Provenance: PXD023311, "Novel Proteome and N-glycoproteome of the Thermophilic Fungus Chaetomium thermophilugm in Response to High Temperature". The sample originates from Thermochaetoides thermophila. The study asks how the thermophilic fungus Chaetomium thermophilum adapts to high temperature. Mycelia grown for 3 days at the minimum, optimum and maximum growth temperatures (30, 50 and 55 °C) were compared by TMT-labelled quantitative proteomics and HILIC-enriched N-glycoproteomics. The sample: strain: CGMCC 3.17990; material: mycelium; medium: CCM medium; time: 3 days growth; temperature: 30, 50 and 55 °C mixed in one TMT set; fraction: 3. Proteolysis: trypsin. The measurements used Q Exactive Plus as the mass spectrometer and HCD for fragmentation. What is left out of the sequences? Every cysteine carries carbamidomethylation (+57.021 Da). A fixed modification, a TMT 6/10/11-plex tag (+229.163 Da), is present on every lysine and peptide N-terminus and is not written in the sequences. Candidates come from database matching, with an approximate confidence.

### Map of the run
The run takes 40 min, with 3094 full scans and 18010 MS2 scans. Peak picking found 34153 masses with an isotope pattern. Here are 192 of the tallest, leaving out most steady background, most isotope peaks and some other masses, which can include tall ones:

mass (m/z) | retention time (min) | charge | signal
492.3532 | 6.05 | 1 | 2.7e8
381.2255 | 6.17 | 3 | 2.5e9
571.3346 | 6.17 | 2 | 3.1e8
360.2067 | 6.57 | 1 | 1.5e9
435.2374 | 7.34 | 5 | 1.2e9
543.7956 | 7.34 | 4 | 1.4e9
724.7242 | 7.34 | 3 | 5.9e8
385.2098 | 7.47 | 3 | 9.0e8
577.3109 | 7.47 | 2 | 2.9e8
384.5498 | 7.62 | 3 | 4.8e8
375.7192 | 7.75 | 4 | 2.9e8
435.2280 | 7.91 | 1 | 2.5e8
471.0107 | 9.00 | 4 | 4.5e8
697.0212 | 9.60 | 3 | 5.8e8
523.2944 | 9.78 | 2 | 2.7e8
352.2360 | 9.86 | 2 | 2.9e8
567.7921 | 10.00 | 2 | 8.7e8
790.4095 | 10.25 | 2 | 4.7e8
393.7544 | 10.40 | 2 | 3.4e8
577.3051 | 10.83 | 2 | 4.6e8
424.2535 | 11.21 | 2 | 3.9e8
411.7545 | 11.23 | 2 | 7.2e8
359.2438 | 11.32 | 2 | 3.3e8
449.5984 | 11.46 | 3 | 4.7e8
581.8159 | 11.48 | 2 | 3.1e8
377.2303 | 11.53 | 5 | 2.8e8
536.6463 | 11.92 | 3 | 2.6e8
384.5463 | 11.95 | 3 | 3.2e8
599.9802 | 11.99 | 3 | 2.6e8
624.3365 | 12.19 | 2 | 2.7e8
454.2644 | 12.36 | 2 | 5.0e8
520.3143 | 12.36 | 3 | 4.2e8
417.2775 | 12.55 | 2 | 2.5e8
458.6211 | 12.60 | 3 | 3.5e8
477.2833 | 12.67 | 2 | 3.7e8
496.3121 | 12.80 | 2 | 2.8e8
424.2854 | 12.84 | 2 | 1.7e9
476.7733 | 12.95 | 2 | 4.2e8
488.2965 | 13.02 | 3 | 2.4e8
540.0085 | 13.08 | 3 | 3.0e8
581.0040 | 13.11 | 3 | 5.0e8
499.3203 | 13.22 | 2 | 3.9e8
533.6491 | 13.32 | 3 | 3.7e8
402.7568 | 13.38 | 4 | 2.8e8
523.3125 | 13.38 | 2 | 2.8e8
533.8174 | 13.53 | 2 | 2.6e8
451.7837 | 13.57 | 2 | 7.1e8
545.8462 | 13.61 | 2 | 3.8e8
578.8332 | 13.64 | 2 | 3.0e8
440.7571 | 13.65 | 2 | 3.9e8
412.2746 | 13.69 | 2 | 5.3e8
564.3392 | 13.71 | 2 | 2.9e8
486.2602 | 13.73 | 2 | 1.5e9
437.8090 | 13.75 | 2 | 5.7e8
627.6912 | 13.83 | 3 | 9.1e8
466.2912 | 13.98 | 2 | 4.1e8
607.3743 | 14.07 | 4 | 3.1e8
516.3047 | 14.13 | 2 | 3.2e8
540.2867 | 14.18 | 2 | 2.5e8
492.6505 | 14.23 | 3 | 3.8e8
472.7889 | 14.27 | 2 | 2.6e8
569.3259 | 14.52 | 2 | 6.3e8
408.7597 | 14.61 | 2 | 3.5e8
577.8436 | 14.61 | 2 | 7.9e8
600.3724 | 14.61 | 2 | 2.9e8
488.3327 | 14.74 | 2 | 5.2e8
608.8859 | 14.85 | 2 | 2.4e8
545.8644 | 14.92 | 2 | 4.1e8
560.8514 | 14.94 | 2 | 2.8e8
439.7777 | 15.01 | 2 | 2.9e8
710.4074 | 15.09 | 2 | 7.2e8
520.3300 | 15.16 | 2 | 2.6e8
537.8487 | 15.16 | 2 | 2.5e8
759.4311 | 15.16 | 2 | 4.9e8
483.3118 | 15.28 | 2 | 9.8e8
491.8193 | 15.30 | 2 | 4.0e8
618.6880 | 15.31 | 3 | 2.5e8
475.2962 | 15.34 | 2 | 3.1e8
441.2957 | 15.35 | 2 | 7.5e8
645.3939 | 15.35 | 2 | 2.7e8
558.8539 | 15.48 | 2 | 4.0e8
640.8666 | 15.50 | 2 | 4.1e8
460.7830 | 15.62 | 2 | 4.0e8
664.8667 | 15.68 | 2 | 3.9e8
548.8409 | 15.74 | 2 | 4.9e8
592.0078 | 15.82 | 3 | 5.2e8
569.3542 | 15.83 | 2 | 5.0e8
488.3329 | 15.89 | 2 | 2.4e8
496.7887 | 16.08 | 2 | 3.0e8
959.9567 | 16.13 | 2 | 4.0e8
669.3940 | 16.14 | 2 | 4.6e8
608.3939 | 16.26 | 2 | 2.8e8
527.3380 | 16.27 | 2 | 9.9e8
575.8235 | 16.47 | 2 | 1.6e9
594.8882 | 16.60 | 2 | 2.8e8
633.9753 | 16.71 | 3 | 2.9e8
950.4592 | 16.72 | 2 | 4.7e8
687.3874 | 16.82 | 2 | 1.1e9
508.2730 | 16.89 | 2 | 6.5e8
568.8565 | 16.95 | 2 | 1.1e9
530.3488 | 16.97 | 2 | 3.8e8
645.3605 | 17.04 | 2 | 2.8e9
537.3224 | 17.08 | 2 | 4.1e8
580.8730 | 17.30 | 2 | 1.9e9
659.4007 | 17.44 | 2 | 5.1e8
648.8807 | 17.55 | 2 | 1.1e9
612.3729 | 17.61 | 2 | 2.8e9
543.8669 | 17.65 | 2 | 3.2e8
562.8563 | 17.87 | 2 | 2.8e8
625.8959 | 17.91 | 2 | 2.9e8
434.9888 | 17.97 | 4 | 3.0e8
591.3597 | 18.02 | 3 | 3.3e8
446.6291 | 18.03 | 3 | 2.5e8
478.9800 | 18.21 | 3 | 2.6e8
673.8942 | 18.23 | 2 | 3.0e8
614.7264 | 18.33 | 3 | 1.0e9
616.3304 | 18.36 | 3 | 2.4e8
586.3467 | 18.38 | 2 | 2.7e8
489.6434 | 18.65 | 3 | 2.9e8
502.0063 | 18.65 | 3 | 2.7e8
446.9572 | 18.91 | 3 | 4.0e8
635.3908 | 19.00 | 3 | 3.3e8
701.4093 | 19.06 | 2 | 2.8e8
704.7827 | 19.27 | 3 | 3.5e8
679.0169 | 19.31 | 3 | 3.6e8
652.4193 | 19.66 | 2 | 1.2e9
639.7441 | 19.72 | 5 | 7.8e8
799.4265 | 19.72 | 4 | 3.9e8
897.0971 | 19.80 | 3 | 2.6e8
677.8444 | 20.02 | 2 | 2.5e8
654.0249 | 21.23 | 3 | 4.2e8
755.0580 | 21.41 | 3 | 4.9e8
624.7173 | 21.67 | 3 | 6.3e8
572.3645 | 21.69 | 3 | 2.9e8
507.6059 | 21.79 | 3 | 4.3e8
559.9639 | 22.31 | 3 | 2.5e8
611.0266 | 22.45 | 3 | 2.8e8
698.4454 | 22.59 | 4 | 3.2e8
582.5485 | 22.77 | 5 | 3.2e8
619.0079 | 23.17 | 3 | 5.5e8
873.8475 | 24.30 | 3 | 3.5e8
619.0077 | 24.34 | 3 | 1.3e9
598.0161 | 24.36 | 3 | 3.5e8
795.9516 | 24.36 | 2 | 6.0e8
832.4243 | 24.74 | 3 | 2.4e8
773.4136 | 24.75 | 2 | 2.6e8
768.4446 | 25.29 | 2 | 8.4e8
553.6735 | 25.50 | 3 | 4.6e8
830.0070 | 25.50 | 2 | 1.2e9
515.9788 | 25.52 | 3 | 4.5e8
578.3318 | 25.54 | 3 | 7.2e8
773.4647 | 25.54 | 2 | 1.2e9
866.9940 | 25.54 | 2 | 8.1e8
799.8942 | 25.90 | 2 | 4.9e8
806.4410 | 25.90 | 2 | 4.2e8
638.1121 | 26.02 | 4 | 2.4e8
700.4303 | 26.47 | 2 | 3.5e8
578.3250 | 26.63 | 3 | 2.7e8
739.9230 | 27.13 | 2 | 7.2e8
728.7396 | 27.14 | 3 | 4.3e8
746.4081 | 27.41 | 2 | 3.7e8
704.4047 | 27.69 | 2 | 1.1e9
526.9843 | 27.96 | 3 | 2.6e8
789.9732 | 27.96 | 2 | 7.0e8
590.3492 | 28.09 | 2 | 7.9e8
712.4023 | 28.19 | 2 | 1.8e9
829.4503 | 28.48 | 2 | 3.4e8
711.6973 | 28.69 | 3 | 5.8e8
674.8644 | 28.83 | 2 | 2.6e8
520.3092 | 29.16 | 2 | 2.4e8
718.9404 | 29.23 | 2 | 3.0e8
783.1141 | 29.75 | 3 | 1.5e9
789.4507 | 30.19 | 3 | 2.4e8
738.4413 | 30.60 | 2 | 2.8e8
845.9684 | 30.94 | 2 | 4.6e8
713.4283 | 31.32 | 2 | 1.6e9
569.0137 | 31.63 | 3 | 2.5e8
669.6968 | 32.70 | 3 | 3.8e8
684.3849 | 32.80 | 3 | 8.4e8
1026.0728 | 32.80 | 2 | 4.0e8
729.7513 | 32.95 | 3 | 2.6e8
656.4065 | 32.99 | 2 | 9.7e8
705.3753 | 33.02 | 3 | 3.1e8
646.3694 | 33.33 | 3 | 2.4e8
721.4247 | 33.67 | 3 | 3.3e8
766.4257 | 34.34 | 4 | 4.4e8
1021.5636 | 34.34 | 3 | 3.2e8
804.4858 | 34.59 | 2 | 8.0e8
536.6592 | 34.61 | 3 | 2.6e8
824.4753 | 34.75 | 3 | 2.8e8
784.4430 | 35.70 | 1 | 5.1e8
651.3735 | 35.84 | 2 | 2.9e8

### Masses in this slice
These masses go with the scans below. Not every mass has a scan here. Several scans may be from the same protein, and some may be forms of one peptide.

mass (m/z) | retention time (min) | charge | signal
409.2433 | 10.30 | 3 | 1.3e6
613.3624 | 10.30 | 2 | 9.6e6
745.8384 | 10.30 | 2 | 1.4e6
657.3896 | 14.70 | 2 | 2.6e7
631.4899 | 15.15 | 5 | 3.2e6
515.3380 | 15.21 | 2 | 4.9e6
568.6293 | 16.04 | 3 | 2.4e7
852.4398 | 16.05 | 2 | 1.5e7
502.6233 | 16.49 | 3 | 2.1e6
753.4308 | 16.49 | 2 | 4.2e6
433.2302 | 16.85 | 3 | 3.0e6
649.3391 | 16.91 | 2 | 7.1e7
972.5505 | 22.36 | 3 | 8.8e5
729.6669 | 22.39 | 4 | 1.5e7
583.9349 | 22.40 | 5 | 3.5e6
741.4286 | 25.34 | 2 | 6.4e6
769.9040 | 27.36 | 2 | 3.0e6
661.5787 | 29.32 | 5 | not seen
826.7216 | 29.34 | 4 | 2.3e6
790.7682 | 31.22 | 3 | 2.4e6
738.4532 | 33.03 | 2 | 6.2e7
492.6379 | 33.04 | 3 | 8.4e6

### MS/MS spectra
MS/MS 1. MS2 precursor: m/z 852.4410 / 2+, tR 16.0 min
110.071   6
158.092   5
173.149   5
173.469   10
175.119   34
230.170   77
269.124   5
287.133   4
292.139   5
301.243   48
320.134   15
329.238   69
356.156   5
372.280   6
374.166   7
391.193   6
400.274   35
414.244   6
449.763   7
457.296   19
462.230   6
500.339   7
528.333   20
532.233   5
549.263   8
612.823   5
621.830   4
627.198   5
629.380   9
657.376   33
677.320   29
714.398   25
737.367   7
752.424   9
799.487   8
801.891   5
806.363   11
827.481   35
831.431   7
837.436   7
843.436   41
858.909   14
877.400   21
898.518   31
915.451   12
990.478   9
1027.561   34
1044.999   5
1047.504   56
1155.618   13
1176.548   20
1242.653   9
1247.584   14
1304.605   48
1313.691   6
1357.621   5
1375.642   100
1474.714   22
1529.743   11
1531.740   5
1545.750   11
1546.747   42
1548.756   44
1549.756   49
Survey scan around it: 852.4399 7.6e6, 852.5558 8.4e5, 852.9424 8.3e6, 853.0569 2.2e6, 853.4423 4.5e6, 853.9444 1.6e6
What it could be:
  VAGAEGLAEQSASER (99%)
Protein: Coronin (CTHT_0070970, G0SFI7, Chaetomium thermophilum)
What each peak is: y1 at 175.119, y3 at 391.193, y4 at 462.230, y5 at 549.263, y6 at 677.320, y7 at 806.363, y8 at 877.400, y9 at 990.478, y10 at 1047.504, y11 at 1176.548, y12 at 1247.584, y13 at 1304.605, y14 at 1375.642, b1 at 329.238, b2 at 400.274, b3 at 457.296, b4 at 528.333, b5 at 657.376, b6 at 714.398, b7 at 827.481, b8 at 898.518, b9 at 1027.561, b10 at 1155.618, b11 at 1242.653, b12 at 1313.691, y1-NH3 at 158.092, y2-NH3 at 287.133, y3-NH3 at 374.166, y5-NH3 at 532.233, y14-H2O at 1357.621, a1 at 301.243, a2 at 372.280, a4 at 500.339, a5 at 629.380, a7 at 799.487, precursor-H2O^2+ at 843.436, whole tag at 230.170

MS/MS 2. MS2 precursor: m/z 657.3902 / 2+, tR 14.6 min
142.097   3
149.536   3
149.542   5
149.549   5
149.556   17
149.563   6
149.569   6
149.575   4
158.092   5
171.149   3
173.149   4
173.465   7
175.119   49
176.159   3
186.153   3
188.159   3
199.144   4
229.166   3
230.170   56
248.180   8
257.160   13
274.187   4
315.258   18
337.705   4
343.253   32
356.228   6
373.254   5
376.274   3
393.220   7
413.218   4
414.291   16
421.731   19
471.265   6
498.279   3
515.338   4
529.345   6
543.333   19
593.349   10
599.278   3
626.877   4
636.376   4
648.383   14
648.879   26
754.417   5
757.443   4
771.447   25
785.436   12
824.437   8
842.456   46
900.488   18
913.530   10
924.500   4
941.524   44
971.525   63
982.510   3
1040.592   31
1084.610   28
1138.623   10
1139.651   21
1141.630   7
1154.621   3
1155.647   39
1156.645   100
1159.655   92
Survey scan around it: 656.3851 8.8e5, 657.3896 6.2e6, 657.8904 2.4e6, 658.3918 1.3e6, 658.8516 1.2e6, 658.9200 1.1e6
What it could be:
  LAENQGVVVR (99%)
Protein: histidinol-phosphate transaminase (CTHT_0038560, G0S8M0, Chaetomium thermophilum)
What each peak is: y1 at 175.119, y2 at 274.187, y3 at 373.254, y5 at 529.345, y7 at 771.447, y8 at 900.488, y9 at 971.525, b1 at 343.253, b2 at 414.291, b3 at 543.333, b5 at 785.436, b6 at 842.456, b7 at 941.524, b8 at 1040.592, b9 at 1139.651, y1-NH3 at 158.092, y2-NH3 at 257.160, y3-NH3 at 356.228, y7-NH3 at 754.417, b7-NH3 at 924.500, a1 at 315.258, a3 at 515.338, a5 at 757.443, a7 at 913.530, precursor-H2O^2+ at 648.383, precursor-NH3^2+ at 648.879, int. VV-CO at 171.149, int. VV at 199.144, whole tag at 230.170

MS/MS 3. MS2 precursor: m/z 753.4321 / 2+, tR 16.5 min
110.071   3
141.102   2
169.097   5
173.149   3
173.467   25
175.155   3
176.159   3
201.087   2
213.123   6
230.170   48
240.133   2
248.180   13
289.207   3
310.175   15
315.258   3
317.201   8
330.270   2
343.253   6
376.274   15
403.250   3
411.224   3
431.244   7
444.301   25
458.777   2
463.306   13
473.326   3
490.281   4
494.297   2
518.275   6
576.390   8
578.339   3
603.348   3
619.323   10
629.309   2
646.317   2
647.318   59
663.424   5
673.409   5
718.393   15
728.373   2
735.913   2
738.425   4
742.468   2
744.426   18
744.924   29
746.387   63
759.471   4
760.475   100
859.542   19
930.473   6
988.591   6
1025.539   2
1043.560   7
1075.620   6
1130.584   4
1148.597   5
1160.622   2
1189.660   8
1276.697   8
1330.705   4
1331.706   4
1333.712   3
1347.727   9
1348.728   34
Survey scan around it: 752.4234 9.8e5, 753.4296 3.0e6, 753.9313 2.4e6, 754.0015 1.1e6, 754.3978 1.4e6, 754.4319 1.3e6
What it could be:
  SNSEVPSLSK (99%)
Protein: BPL/LPL catalytic domain-containing protein (CTHT_0044660, G0S959, Chaetomium thermophilum)
What each peak is: y1 at 376.274, y2 at 463.306, y3 at 576.390, y4 at 663.424, y5 at 760.475, y6 at 859.542, y7 at 988.591, y8 at 1075.620, y9 at 1189.660, b1 at 317.201, b2 at 431.244, b3 at 518.275, b4 at 647.318, b5 at 746.387, b7 at 930.473, b8 at 1043.560, b9 at 1130.584, y5-H2O at 742.468, b4-H2O at 629.309, b5-H2O at 728.373, b8-H2O at 1025.539, a1 at 289.207, a2 at 403.250, a3 at 490.281, a4 at 619.323, a5 at 718.393, precursor-H2O^2+ at 744.426, precursor-NH3^2+ at 744.924, whole tag at 230.170

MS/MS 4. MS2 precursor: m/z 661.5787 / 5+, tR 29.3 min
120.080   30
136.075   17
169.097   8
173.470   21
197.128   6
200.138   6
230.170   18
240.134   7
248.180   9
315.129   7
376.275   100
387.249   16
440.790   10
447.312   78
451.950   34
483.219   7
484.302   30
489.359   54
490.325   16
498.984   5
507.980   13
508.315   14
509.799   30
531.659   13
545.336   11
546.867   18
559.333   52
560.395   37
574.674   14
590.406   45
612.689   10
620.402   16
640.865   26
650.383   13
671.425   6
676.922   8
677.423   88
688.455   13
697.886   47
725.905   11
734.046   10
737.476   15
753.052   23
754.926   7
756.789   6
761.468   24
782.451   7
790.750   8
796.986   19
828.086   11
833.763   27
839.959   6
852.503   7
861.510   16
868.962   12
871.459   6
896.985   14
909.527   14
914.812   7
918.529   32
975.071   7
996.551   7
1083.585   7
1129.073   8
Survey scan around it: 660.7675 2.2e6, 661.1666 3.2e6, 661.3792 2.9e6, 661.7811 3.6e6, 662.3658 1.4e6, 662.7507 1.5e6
What it could be:
  KVGHVLFNPAAENILASSSGDFTLK via the M+1 peak (99%)
Protein: Coronin (CTHT_0070970, G0SFI7, Chaetomium thermophilum)
What each peak is: y1 at 376.275, y2 at 489.359, y3 at 590.406, y4 at 737.476, y5 at 852.503, y6 at 909.527, y7 at 996.551, y8 at 1083.585, b4^2+ at 440.790, b5^2+ at 490.325, b6^2+ at 546.867, b7^2+ at 620.402, b8^2+ at 677.423, b8^3+ at 451.950, b9^3+ at 484.302, b10^2+ at 761.468, b10^3+ at 507.980, b11^2+ at 796.986, b11^3+ at 531.659, b12^2+ at 861.510, b12^3+ at 574.674, b13^2+ at 918.529, b13^3+ at 612.689, b14^2+ at 975.071, b14^3+ at 650.383, y12-NH3^2+ at 725.905, int. PA at 169.097, int. PAA at 240.134, int. AEN at 315.129, int. PAAEN at 483.219, F immonium at 120.080, whole tag at 230.170, b10^3+ isotope at 508.315

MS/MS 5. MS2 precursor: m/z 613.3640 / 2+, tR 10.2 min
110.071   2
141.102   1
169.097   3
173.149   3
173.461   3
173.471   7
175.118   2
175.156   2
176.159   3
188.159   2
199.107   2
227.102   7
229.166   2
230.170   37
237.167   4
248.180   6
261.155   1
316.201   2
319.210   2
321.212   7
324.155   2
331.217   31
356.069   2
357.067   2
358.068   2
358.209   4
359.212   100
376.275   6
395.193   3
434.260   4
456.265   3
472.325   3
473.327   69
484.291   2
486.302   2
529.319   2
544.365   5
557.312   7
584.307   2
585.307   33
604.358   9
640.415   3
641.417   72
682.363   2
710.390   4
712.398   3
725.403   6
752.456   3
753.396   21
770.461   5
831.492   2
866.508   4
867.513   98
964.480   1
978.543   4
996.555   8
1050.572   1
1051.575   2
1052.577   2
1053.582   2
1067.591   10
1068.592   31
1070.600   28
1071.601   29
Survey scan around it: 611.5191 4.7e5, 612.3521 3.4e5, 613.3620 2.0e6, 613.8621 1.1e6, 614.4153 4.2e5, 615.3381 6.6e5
What it could be:
  EPEPAPK (95%)
Protein: Coronin (CTHT_0070970, G0SFI7, Chaetomium thermophilum)
What each peak is: y1 at 376.275, y2 at 473.327, y3 at 544.365, y4 at 641.417, y4^2+ at 321.212, y5 at 770.461, y6 at 867.513, y6^2+ at 434.260, b1 at 359.212, b2 at 456.265, b3 at 585.307, b4 at 682.363, b5 at 753.396, y5-H2O at 752.456, a1 at 331.217, a3 at 557.312, a5 at 725.403, precursor-H2O^2+ at 604.358, int. PA-CO at 141.102, int. PA at 169.097, int. PE-CO at 199.107, int. PE at 227.102, int. PEP at 324.155, int. PEPA at 395.193, whole tag at 230.170

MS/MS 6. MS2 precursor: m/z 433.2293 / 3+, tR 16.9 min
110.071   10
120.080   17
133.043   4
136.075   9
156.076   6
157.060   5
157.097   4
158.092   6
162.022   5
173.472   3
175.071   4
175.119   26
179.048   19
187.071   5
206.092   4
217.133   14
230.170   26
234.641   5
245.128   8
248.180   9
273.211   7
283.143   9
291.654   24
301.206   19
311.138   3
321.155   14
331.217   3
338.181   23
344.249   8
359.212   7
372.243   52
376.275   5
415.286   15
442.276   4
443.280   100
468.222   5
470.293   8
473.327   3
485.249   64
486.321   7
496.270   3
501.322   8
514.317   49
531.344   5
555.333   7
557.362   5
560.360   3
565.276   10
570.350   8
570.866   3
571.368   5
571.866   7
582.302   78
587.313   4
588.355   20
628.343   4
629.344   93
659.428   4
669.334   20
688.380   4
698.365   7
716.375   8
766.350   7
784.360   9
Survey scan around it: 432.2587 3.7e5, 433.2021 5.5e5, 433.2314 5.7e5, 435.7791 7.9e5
What it could be:
  AAAADSPFYR (99%)
Protein: Mitochondrial aspartate-glutamate transporter AGC1 (CTHT_0052990, G0SDU1, Chaetomium thermophilum)
What each peak is: y1 at 175.119, y2 at 338.181, y3 at 485.249, y4 at 582.302, y4^2+ at 291.654, y5 at 669.334, y6 at 784.360, b1 at 301.206, b2 at 372.243, b3 at 443.280, b4 at 514.317, b5 at 629.344, b6 at 716.375, y1-NH3 at 158.092, y2-NH3 at 321.155, y3-NH3 at 468.222, y4-NH3 at 565.276, y4-NH3^2+ at 283.143, y6-H2O at 766.350, b6-H2O at 698.365, a1 at 273.211, a2 at 344.249, a3 at 415.286, a4 at 486.321, a6 at 688.380, int. AD at 187.071, int. PF-CO at 217.133, int. PF at 245.128, int. FY at 311.138, F immonium at 120.080, Y immonium at 136.075, whole tag at 230.170

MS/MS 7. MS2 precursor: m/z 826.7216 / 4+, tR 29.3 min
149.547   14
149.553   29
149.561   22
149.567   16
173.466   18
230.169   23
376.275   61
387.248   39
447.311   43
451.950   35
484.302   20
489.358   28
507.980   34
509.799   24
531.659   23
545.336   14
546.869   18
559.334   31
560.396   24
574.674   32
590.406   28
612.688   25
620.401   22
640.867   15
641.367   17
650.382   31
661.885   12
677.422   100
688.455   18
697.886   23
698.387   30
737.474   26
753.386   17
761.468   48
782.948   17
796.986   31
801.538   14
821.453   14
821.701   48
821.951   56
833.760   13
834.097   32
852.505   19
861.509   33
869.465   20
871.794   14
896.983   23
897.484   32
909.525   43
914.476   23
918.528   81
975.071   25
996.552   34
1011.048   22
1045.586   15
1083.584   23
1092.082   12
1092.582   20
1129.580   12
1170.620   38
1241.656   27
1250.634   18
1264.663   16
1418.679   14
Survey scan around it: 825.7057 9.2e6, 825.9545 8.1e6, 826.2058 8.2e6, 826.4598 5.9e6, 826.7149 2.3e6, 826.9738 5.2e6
What it could be:
  KVGHVLFNPAAENILASSSGDFTLK via the M+1 peak (99%)
Protein: Coronin (CTHT_0070970, G0SFI7, Chaetomium thermophilum)
What each peak is: y1 at 376.275, y2 at 489.358, y3 at 590.406, y4 at 737.474, y5 at 852.505, y6 at 909.525, y7 at 996.552, y8 at 1083.584, y9 at 1170.620, y10 at 1241.656, b6^2+ at 546.869, b7^2+ at 620.401, b8^2+ at 677.422, b8^3+ at 451.950, b9^3+ at 484.302, b10^2+ at 761.468, b10^3+ at 507.980, b11^2+ at 796.986, b11^3+ at 531.659, b12^2+ at 861.509, b12^3+ at 574.674, b13^2+ at 918.528, b13^3+ at 612.688, b14^2+ at 975.071, b14^3+ at 650.382, whole tag at 230.169

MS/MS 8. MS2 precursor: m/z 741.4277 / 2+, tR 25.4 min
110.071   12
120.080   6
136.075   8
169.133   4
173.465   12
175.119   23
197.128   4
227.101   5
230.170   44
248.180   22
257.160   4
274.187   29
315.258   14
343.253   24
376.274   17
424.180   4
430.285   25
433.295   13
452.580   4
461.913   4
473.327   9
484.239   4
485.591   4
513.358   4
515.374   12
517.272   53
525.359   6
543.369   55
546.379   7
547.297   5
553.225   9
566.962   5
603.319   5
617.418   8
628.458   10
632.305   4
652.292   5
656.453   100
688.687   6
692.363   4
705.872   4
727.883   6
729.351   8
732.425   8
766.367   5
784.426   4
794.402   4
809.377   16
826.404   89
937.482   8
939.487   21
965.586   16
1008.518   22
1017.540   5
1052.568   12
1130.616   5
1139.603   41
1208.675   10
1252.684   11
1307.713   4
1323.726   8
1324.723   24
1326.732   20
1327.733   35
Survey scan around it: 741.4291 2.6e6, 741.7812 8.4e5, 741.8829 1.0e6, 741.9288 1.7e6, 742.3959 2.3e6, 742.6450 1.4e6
What it could be:
  LSLLPPDNEVR (99%)
Protein: U3 small nucleolar ribonucleoprotein protein IMP3 (CTHT_0052200, G0SDL4, Chaetomium thermophilum)
What each peak is: y1 at 175.119, y2 at 274.187, y4 at 517.272, y6 at 729.351, y7 at 826.404, y8 at 939.487, y9 at 1052.568, y10 at 1139.603, b1 at 343.253, b2 at 430.285, b3 at 543.369, b4 at 656.453, b7 at 965.586, b9 at 1208.675, y2-NH3 at 257.160, y7-NH3 at 809.377, b3-H2O at 525.359, a1 at 315.258, a3 at 515.374, a4 at 628.458, precursor-H2O^2+ at 732.425, int. PPDN at 424.180, int. PPDNE at 553.225, int. PPDNEV at 652.292, whole tag at 230.170

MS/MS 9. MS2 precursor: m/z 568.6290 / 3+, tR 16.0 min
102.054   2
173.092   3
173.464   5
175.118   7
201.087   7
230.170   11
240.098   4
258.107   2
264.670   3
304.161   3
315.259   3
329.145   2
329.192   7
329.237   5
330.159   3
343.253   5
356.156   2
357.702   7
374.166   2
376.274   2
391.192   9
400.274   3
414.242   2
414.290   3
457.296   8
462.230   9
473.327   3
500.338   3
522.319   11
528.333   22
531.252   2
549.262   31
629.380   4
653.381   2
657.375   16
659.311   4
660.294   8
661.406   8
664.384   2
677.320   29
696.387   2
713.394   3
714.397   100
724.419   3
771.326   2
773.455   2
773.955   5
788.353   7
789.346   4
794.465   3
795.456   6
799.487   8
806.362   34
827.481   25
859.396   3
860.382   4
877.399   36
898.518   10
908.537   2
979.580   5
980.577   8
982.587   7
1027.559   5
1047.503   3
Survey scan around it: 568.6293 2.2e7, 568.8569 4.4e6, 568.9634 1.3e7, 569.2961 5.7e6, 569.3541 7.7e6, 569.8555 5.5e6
The same neutral mass as scan 1, at another charge and at about the same time. Shared peaks include that scan's y1, y3, y4, y5, y6, y7, y8 and y10.
What it could be:
  VAGAEGLAEQSASER (99%)
Protein: Coronin (CTHT_0070970, G0SFI7, Chaetomium thermophilum)
What each peak is: y1 at 175.118, y2 at 304.161, y3 at 391.192, y4 at 462.230, y5 at 549.262, y6 at 677.320, y7 at 806.362, y8 at 877.399, y10 at 1047.503, b1 at 329.237, b2 at 400.274, b3 at 457.296, b4 at 528.333, b5 at 657.375, b6 at 714.397, b7 at 827.481, b8 at 898.518, b9 at 1027.559, y3-NH3 at 374.166, y5-H2O at 531.252, y6-H2O at 659.311, y6-NH3 at 660.294, y6-H2O^2+ at 330.159, y7-H2O at 788.353, y8-H2O at 859.396, b6-H2O at 696.387, a4 at 500.338, a5 at 629.380, a7 at 799.487, int. AE-CO at 173.092, int. AE at 201.087, int. EQ-H2O at 240.098, int. EQ at 258.107, int. AEQ at 329.145, E immonium at 102.054, whole tag at 230.170

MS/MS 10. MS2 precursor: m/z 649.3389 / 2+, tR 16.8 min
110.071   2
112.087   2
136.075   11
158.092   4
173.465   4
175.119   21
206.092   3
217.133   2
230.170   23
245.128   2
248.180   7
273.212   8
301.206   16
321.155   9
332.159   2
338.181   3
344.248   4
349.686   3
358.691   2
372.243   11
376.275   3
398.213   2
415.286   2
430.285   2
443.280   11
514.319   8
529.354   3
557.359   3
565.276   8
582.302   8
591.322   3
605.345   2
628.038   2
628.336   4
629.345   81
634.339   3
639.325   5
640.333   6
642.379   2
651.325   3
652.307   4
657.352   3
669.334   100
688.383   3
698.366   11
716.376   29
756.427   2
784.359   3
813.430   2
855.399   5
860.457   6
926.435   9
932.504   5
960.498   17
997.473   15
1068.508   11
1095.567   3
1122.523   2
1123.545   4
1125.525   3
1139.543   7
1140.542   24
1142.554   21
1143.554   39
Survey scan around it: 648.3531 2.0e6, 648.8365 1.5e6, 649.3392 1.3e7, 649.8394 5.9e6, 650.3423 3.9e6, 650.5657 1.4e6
Same neutral mass as scan 6, in a different charge state and at about the same time. The peaks in common include that scan's b4, b5, b6, y1, y2, y4, y5 and y6.
What it could be:
  AAAADSPFYR (99%)
Protein: Mitochondrial aspartate-glutamate transporter AGC1 (CTHT_0052990, G0SDU1, Chaetomium thermophilum)
What each peak is: y1 at 175.119, y2 at 338.181, y4 at 582.302, y5 at 669.334, y6 at 784.359, y7 at 855.399, y8 at 926.435, y9 at 997.473, b1 at 301.206, b2 at 372.243, b3 at 443.280, b4 at 514.319, b5 at 629.345, b6 at 716.376, b7 at 813.430, b8 at 960.498, y1-NH3 at 158.092, y2-NH3 at 321.155, y4-NH3 at 565.276, y5-H2O at 651.325, y5-NH3 at 652.307, b6-H2O at 698.366, a1 at 273.212, a2 at 344.248, a3 at 415.286, a6 at 688.383, a8 at 932.504, precursor-H2O^2+ at 640.333, int. PF-CO at 217.133, int. PF at 245.128, int. SPF at 332.159, R-NH3 immonium at 112.087, Y immonium at 136.075, whole tag at 230.170

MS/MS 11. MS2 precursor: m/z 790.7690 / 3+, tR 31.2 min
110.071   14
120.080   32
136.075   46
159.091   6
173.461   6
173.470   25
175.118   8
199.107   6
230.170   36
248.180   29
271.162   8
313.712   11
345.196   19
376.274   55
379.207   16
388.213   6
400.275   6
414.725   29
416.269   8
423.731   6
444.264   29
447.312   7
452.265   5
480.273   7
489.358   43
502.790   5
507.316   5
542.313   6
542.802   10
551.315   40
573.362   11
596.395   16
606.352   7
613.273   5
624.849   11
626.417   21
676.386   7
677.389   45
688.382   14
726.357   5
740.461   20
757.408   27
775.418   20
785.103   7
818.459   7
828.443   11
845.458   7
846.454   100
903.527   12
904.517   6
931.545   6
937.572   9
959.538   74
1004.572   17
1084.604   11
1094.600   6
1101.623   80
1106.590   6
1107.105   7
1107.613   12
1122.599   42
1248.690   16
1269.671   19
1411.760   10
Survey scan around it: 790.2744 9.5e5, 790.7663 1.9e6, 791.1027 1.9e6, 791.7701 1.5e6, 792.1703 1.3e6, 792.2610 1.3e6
What it could be:
  DVPFSAIYFPTYNHLK (99%)
Protein: Mitochondrial aspartate-glutamate transporter AGC1 (CTHT_0052990, G0SDU1, Chaetomium thermophilum)
What each peak is: y1 at 376.274, y2 at 489.358, y3 at 626.417, y3^2+ at 313.712, y4 at 740.461, y5 at 903.527, y5^2+ at 452.265, y6 at 1004.572, y6^2+ at 502.790, y7 at 1101.623, y7^2+ at 551.315, y8 at 1248.690, y8^2+ at 624.849, y9 at 1411.760, b1 at 345.196, b2 at 444.264, b4 at 688.382, b5 at 775.418, b6 at 846.454, b7 at 959.538, b8 at 1122.599, b9 at 1269.671, y7-NH3 at 1084.604, y7-H2O^2+ at 542.313, y7-NH3^2+ at 542.802, b5-H2O at 757.408, b6-H2O at 828.443, a2 at 416.269, a6 at 818.459, a7 at 931.545, a8 at 1094.600, int. PT at 199.107, int. PTYNH at 613.273, int. PTYNHL at 726.357, H immonium at 110.071, F immonium at 120.080, Y immonium at 136.075, whole tag at 230.170

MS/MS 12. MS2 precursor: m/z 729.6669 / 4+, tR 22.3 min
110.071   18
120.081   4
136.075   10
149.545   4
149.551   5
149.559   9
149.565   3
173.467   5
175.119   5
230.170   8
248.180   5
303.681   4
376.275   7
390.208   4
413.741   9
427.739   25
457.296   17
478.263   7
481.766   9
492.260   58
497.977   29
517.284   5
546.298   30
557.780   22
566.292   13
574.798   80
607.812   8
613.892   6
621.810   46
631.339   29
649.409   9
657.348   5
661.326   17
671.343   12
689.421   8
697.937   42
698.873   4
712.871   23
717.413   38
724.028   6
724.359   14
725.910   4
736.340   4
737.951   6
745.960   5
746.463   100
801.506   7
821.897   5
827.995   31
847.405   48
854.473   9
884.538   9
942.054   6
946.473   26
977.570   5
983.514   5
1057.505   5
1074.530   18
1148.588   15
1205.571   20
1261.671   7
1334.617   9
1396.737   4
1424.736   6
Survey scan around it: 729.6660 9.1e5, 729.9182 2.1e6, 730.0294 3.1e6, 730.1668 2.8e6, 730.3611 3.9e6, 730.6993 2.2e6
What it could be:
  RAETFQADIYPPAVGLRPAVSAK (90%)
Protein: Coronin (CTHT_0070970, G0SFI7, Chaetomium thermophilum)
What each peak is: y1 at 376.275, y6 at 801.506, y10^2+ at 613.892, y11^2+ at 649.409, y12^2+ at 697.937, y13^2+ at 746.463, y13^3+ at 497.977, y14^2+ at 827.995, y15^2+ at 884.538, y16^2+ at 942.054, y17^2+ at 977.570, b6^2+ at 481.766, b7^2+ at 517.284, b8 at 1148.588, b8^2+ at 574.798, b9 at 1261.671, b9^2+ at 631.339, b10 at 1424.736, b10^2+ at 712.871, y12-NH3^2+ at 689.421, y13-NH3^2+ at 737.951, a10 at 1396.737, F immonium at 120.081, Y immonium at 136.075, whole tag at 230.170
Likely co-fragmented peptide: VQPYHEMQVWDGVSGAR, charge 3, m/z 730.03; its peaks: y1 at 175.119, y4 at 390.208, b2 at 457.296, y6 at 546.298, y7 at 661.326, b4 at 717.413, y8 at 847.405, b5 at 854.473, y9 at 946.473, b6 at 983.514, y10 at 1074.530, y11 at 1205.571, y12 at 1334.617

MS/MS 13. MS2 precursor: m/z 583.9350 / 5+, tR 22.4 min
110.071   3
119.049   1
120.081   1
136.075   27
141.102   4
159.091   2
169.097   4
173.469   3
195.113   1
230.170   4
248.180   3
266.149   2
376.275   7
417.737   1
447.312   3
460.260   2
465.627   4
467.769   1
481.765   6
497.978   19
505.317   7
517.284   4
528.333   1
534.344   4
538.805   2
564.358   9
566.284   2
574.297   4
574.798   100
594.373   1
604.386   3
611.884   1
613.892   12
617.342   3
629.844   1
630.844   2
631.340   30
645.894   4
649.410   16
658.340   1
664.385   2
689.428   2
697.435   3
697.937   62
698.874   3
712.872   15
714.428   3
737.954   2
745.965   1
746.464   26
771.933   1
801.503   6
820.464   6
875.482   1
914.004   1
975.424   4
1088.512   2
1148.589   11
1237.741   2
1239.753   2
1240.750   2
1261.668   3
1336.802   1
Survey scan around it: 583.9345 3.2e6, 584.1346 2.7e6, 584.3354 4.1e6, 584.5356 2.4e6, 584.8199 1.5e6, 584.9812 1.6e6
Same neutral mass as scan 12, in a different charge state and at about the same time. The peaks in common include that scan's b10^2+, y1, y6, y10^2+, y11^2+, y12^2+, y13^2+ and y13^3+.
What it could be:
  RAETFQADIYPPAVGLRPAVSAK (99%)
Protein: Coronin (CTHT_0070970, G0SFI7, Chaetomium thermophilum)
What each peak is: y1 at 376.275, y2 at 447.312, y3 at 534.344, y6 at 801.503, y9^2+ at 564.358, y10^2+ at 613.892, y11^2+ at 649.410, y12^2+ at 697.937, y12^3+ at 465.627, y13^2+ at 746.464, y13^3+ at 497.978, b5^2+ at 417.737, b6^2+ at 481.765, b7^2+ at 517.284, b8 at 1148.589, b8^2+ at 574.798, b9 at 1261.668, b9^2+ at 631.340, b10^2+ at 712.872, y12-NH3^2+ at 689.428, y13-NH3^2+ at 737.954, b8-NH3^2+ at 566.284, int. PA-CO at 141.102, int. PA at 169.097, int. PP at 195.113, int. PPA at 266.149, int. PAVGLR at 594.373, F immonium at 120.081, Y immonium at 136.075, whole tag at 230.170

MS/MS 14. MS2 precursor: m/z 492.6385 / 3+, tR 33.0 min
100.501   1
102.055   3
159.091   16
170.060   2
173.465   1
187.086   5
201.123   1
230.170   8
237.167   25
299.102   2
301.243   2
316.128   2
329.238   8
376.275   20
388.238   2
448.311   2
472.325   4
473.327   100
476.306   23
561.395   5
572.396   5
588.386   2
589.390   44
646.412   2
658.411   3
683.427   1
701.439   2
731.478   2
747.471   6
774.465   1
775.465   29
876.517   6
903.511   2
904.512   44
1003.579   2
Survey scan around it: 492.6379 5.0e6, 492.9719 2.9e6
What it could be:
  VFIWEVPK (99%)
Protein: Coronin (CTHT_0070970, G0SFI7, Chaetomium thermophilum)
What each peak is: y1 at 376.275, y2 at 473.327, y2^2+ at 237.167, y3 at 572.396, y4 at 701.439, b1 at 329.238, b2 at 476.306, b3 at 589.390, b4 at 775.465, b5 at 904.512, b6 at 1003.579, y4-H2O at 683.427, a1 at 301.243, a2 at 448.311, a3 at 561.395, a4 at 747.471, a5 at 876.517, int. WE at 316.128, E immonium at 102.055, W immonium at 159.091, whole tag at 230.170

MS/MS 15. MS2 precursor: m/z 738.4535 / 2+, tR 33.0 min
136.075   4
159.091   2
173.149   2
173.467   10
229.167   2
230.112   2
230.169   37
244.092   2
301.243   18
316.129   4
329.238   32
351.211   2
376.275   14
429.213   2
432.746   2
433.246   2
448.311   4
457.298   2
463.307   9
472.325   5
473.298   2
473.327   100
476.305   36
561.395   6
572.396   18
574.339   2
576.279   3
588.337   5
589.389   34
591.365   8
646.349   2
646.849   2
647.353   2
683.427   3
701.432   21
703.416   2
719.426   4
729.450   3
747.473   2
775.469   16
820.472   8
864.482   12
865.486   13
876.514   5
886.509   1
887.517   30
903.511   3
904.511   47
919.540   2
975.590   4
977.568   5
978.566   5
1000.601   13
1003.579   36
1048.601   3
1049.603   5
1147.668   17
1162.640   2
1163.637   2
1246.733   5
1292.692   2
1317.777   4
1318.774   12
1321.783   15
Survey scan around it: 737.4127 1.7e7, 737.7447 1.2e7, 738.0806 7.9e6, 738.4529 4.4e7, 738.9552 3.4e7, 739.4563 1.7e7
The same neutral mass as scan 14, in a different charge state and at about the same time. Shared peaks include that scan's b3, b4, b5, b6, y1, y2, y3 and y4.
What it could be:
  VFIWEVPK (99%)
Protein: Coronin (CTHT_0070970, G0SFI7, Chaetomium thermophilum)
What each peak is: y1 at 376.275, y2 at 473.327, y3 at 572.396, y4 at 701.432, y5 at 887.517, y6 at 1000.601, y7 at 1147.668, y7^2+ at 574.339, b1 at 329.238, b2 at 476.305, b3 at 589.389, b4 at 775.469, b5 at 904.511, b6 at 1003.579, y4-H2O at 683.427, a1 at 301.243, a2 at 448.311, a3 at 561.395, a4 at 747.473, a5 at 876.514, a6 at 975.590, precursor-H2O^2+ at 729.450, int. WE at 316.129, int. IWE at 429.213, int. FIWE at 576.279, W immonium at 159.091, whole tag at 230.169

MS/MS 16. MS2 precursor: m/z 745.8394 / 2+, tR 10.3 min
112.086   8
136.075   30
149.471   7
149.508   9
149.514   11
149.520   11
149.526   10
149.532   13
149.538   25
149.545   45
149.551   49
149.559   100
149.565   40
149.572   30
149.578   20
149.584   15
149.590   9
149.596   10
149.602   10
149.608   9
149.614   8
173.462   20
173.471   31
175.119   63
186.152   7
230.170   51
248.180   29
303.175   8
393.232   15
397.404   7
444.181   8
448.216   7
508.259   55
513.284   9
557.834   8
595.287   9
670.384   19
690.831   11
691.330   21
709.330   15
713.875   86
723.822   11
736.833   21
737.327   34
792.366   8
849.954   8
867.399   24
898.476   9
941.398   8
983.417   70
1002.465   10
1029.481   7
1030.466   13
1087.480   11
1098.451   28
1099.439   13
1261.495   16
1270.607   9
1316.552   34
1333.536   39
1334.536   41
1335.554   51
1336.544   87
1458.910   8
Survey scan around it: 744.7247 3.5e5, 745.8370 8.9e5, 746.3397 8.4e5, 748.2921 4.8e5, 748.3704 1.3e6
What it could be:
  YDSNTGYGNDR (99%)
Protein: RNA binding protein (CTHT_0014120, G0S1M4, Chaetomium thermophilum)
What each peak is: y1 at 175.119, y9 at 983.417, y10 at 1098.451, b1 at 393.232, b2 at 508.259, b3 at 595.287, b4 at 709.330, b6 at 867.399, b7 at 1030.466, b8 at 1087.480, b10 at 1316.552, y4-NH3 at 444.181, b4-H2O at 691.330, b5-H2O at 792.366, a7 at 1002.465, precursor-H2O^2+ at 736.833, precursor-NH3^2+ at 737.327, R-NH3 immonium at 112.086, Y immonium at 136.075, whole tag at 230.170

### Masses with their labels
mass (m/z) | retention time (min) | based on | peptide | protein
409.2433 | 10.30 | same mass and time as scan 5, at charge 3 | EPEPAPK | Coronin (G0SFI7)
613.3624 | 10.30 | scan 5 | EPEPAPK | Coronin (G0SFI7)
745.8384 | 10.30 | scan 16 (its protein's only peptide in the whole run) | YDSNTGYGNDR | RNA binding protein (G0S1M4) (rests on one peptide)
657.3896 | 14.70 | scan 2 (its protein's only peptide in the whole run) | LAENQGVVVR | histidinol-phosphate transaminase (G0S8M0) (rests on one peptide)
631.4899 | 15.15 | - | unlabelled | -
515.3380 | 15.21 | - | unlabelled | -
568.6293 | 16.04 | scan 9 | VAGAEGLAEQSASER | Coronin (G0SFI7)
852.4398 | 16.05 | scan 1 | VAGAEGLAEQSASER | Coronin (G0SFI7)
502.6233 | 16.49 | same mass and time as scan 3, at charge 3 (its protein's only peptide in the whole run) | SNSEVPSLSK | BPL/LPL catalytic domain-containing protein (G0S959) (rests on one peptide)
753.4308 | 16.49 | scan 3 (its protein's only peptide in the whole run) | SNSEVPSLSK | BPL/LPL catalytic domain-containing protein (G0S959) (rests on one peptide)
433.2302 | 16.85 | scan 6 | AAAADSPFYR | Mitochondrial aspartate-glutamate transporter AGC1 (G0SDU1)
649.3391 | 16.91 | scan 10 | AAAADSPFYR | Mitochondrial aspartate-glutamate transporter AGC1 (G0SDU1)
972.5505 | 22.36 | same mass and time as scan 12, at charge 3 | RAETFQADIYPPAVGLRPAVSAK | Coronin (G0SFI7)
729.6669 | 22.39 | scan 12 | RAETFQADIYPPAVGLRPAVSAK | Coronin (G0SFI7)
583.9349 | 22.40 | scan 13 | RAETFQADIYPPAVGLRPAVSAK | Coronin (G0SFI7)
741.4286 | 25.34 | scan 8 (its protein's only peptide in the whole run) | LSLLPPDNEVR | U3 small nucleolar ribonucleoprotein protein IMP3 (G0SDL4) (rests on one peptide)
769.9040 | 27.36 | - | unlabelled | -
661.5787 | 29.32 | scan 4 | KVGHVLFNPAAENILASSSGDFTLK via the M+1 peak | Coronin (G0SFI7)
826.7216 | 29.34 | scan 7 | KVGHVLFNPAAENILASSSGDFTLK via the M+1 peak | Coronin (G0SFI7)
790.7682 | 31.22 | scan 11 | DVPFSAIYFPTYNHLK | Mitochondrial aspartate-glutamate transporter AGC1 (G0SDU1)
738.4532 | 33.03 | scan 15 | VFIWEVPK | Coronin (G0SFI7)
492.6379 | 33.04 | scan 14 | VFIWEVPK | Coronin (G0SFI7)

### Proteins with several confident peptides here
- Scans 1, 4, 5, 7, 9, 12, 13, 14 and 15: 5 peptides of Coronin (CTHT_0070970, G0SFI7, Chaetomium thermophilum). These scans cover residues 106-113, 139-163, 357-379, 421-427 and 626-640 of its 653 residues.
- Scans 6, 10 and 11: 2 peptides of Mitochondrial aspartate-glutamate transporter AGC1 (CTHT_0052990, G0SDU1, Chaetomium thermophilum). These scans cover residues 511-526 and 648-657 of its 698 residues.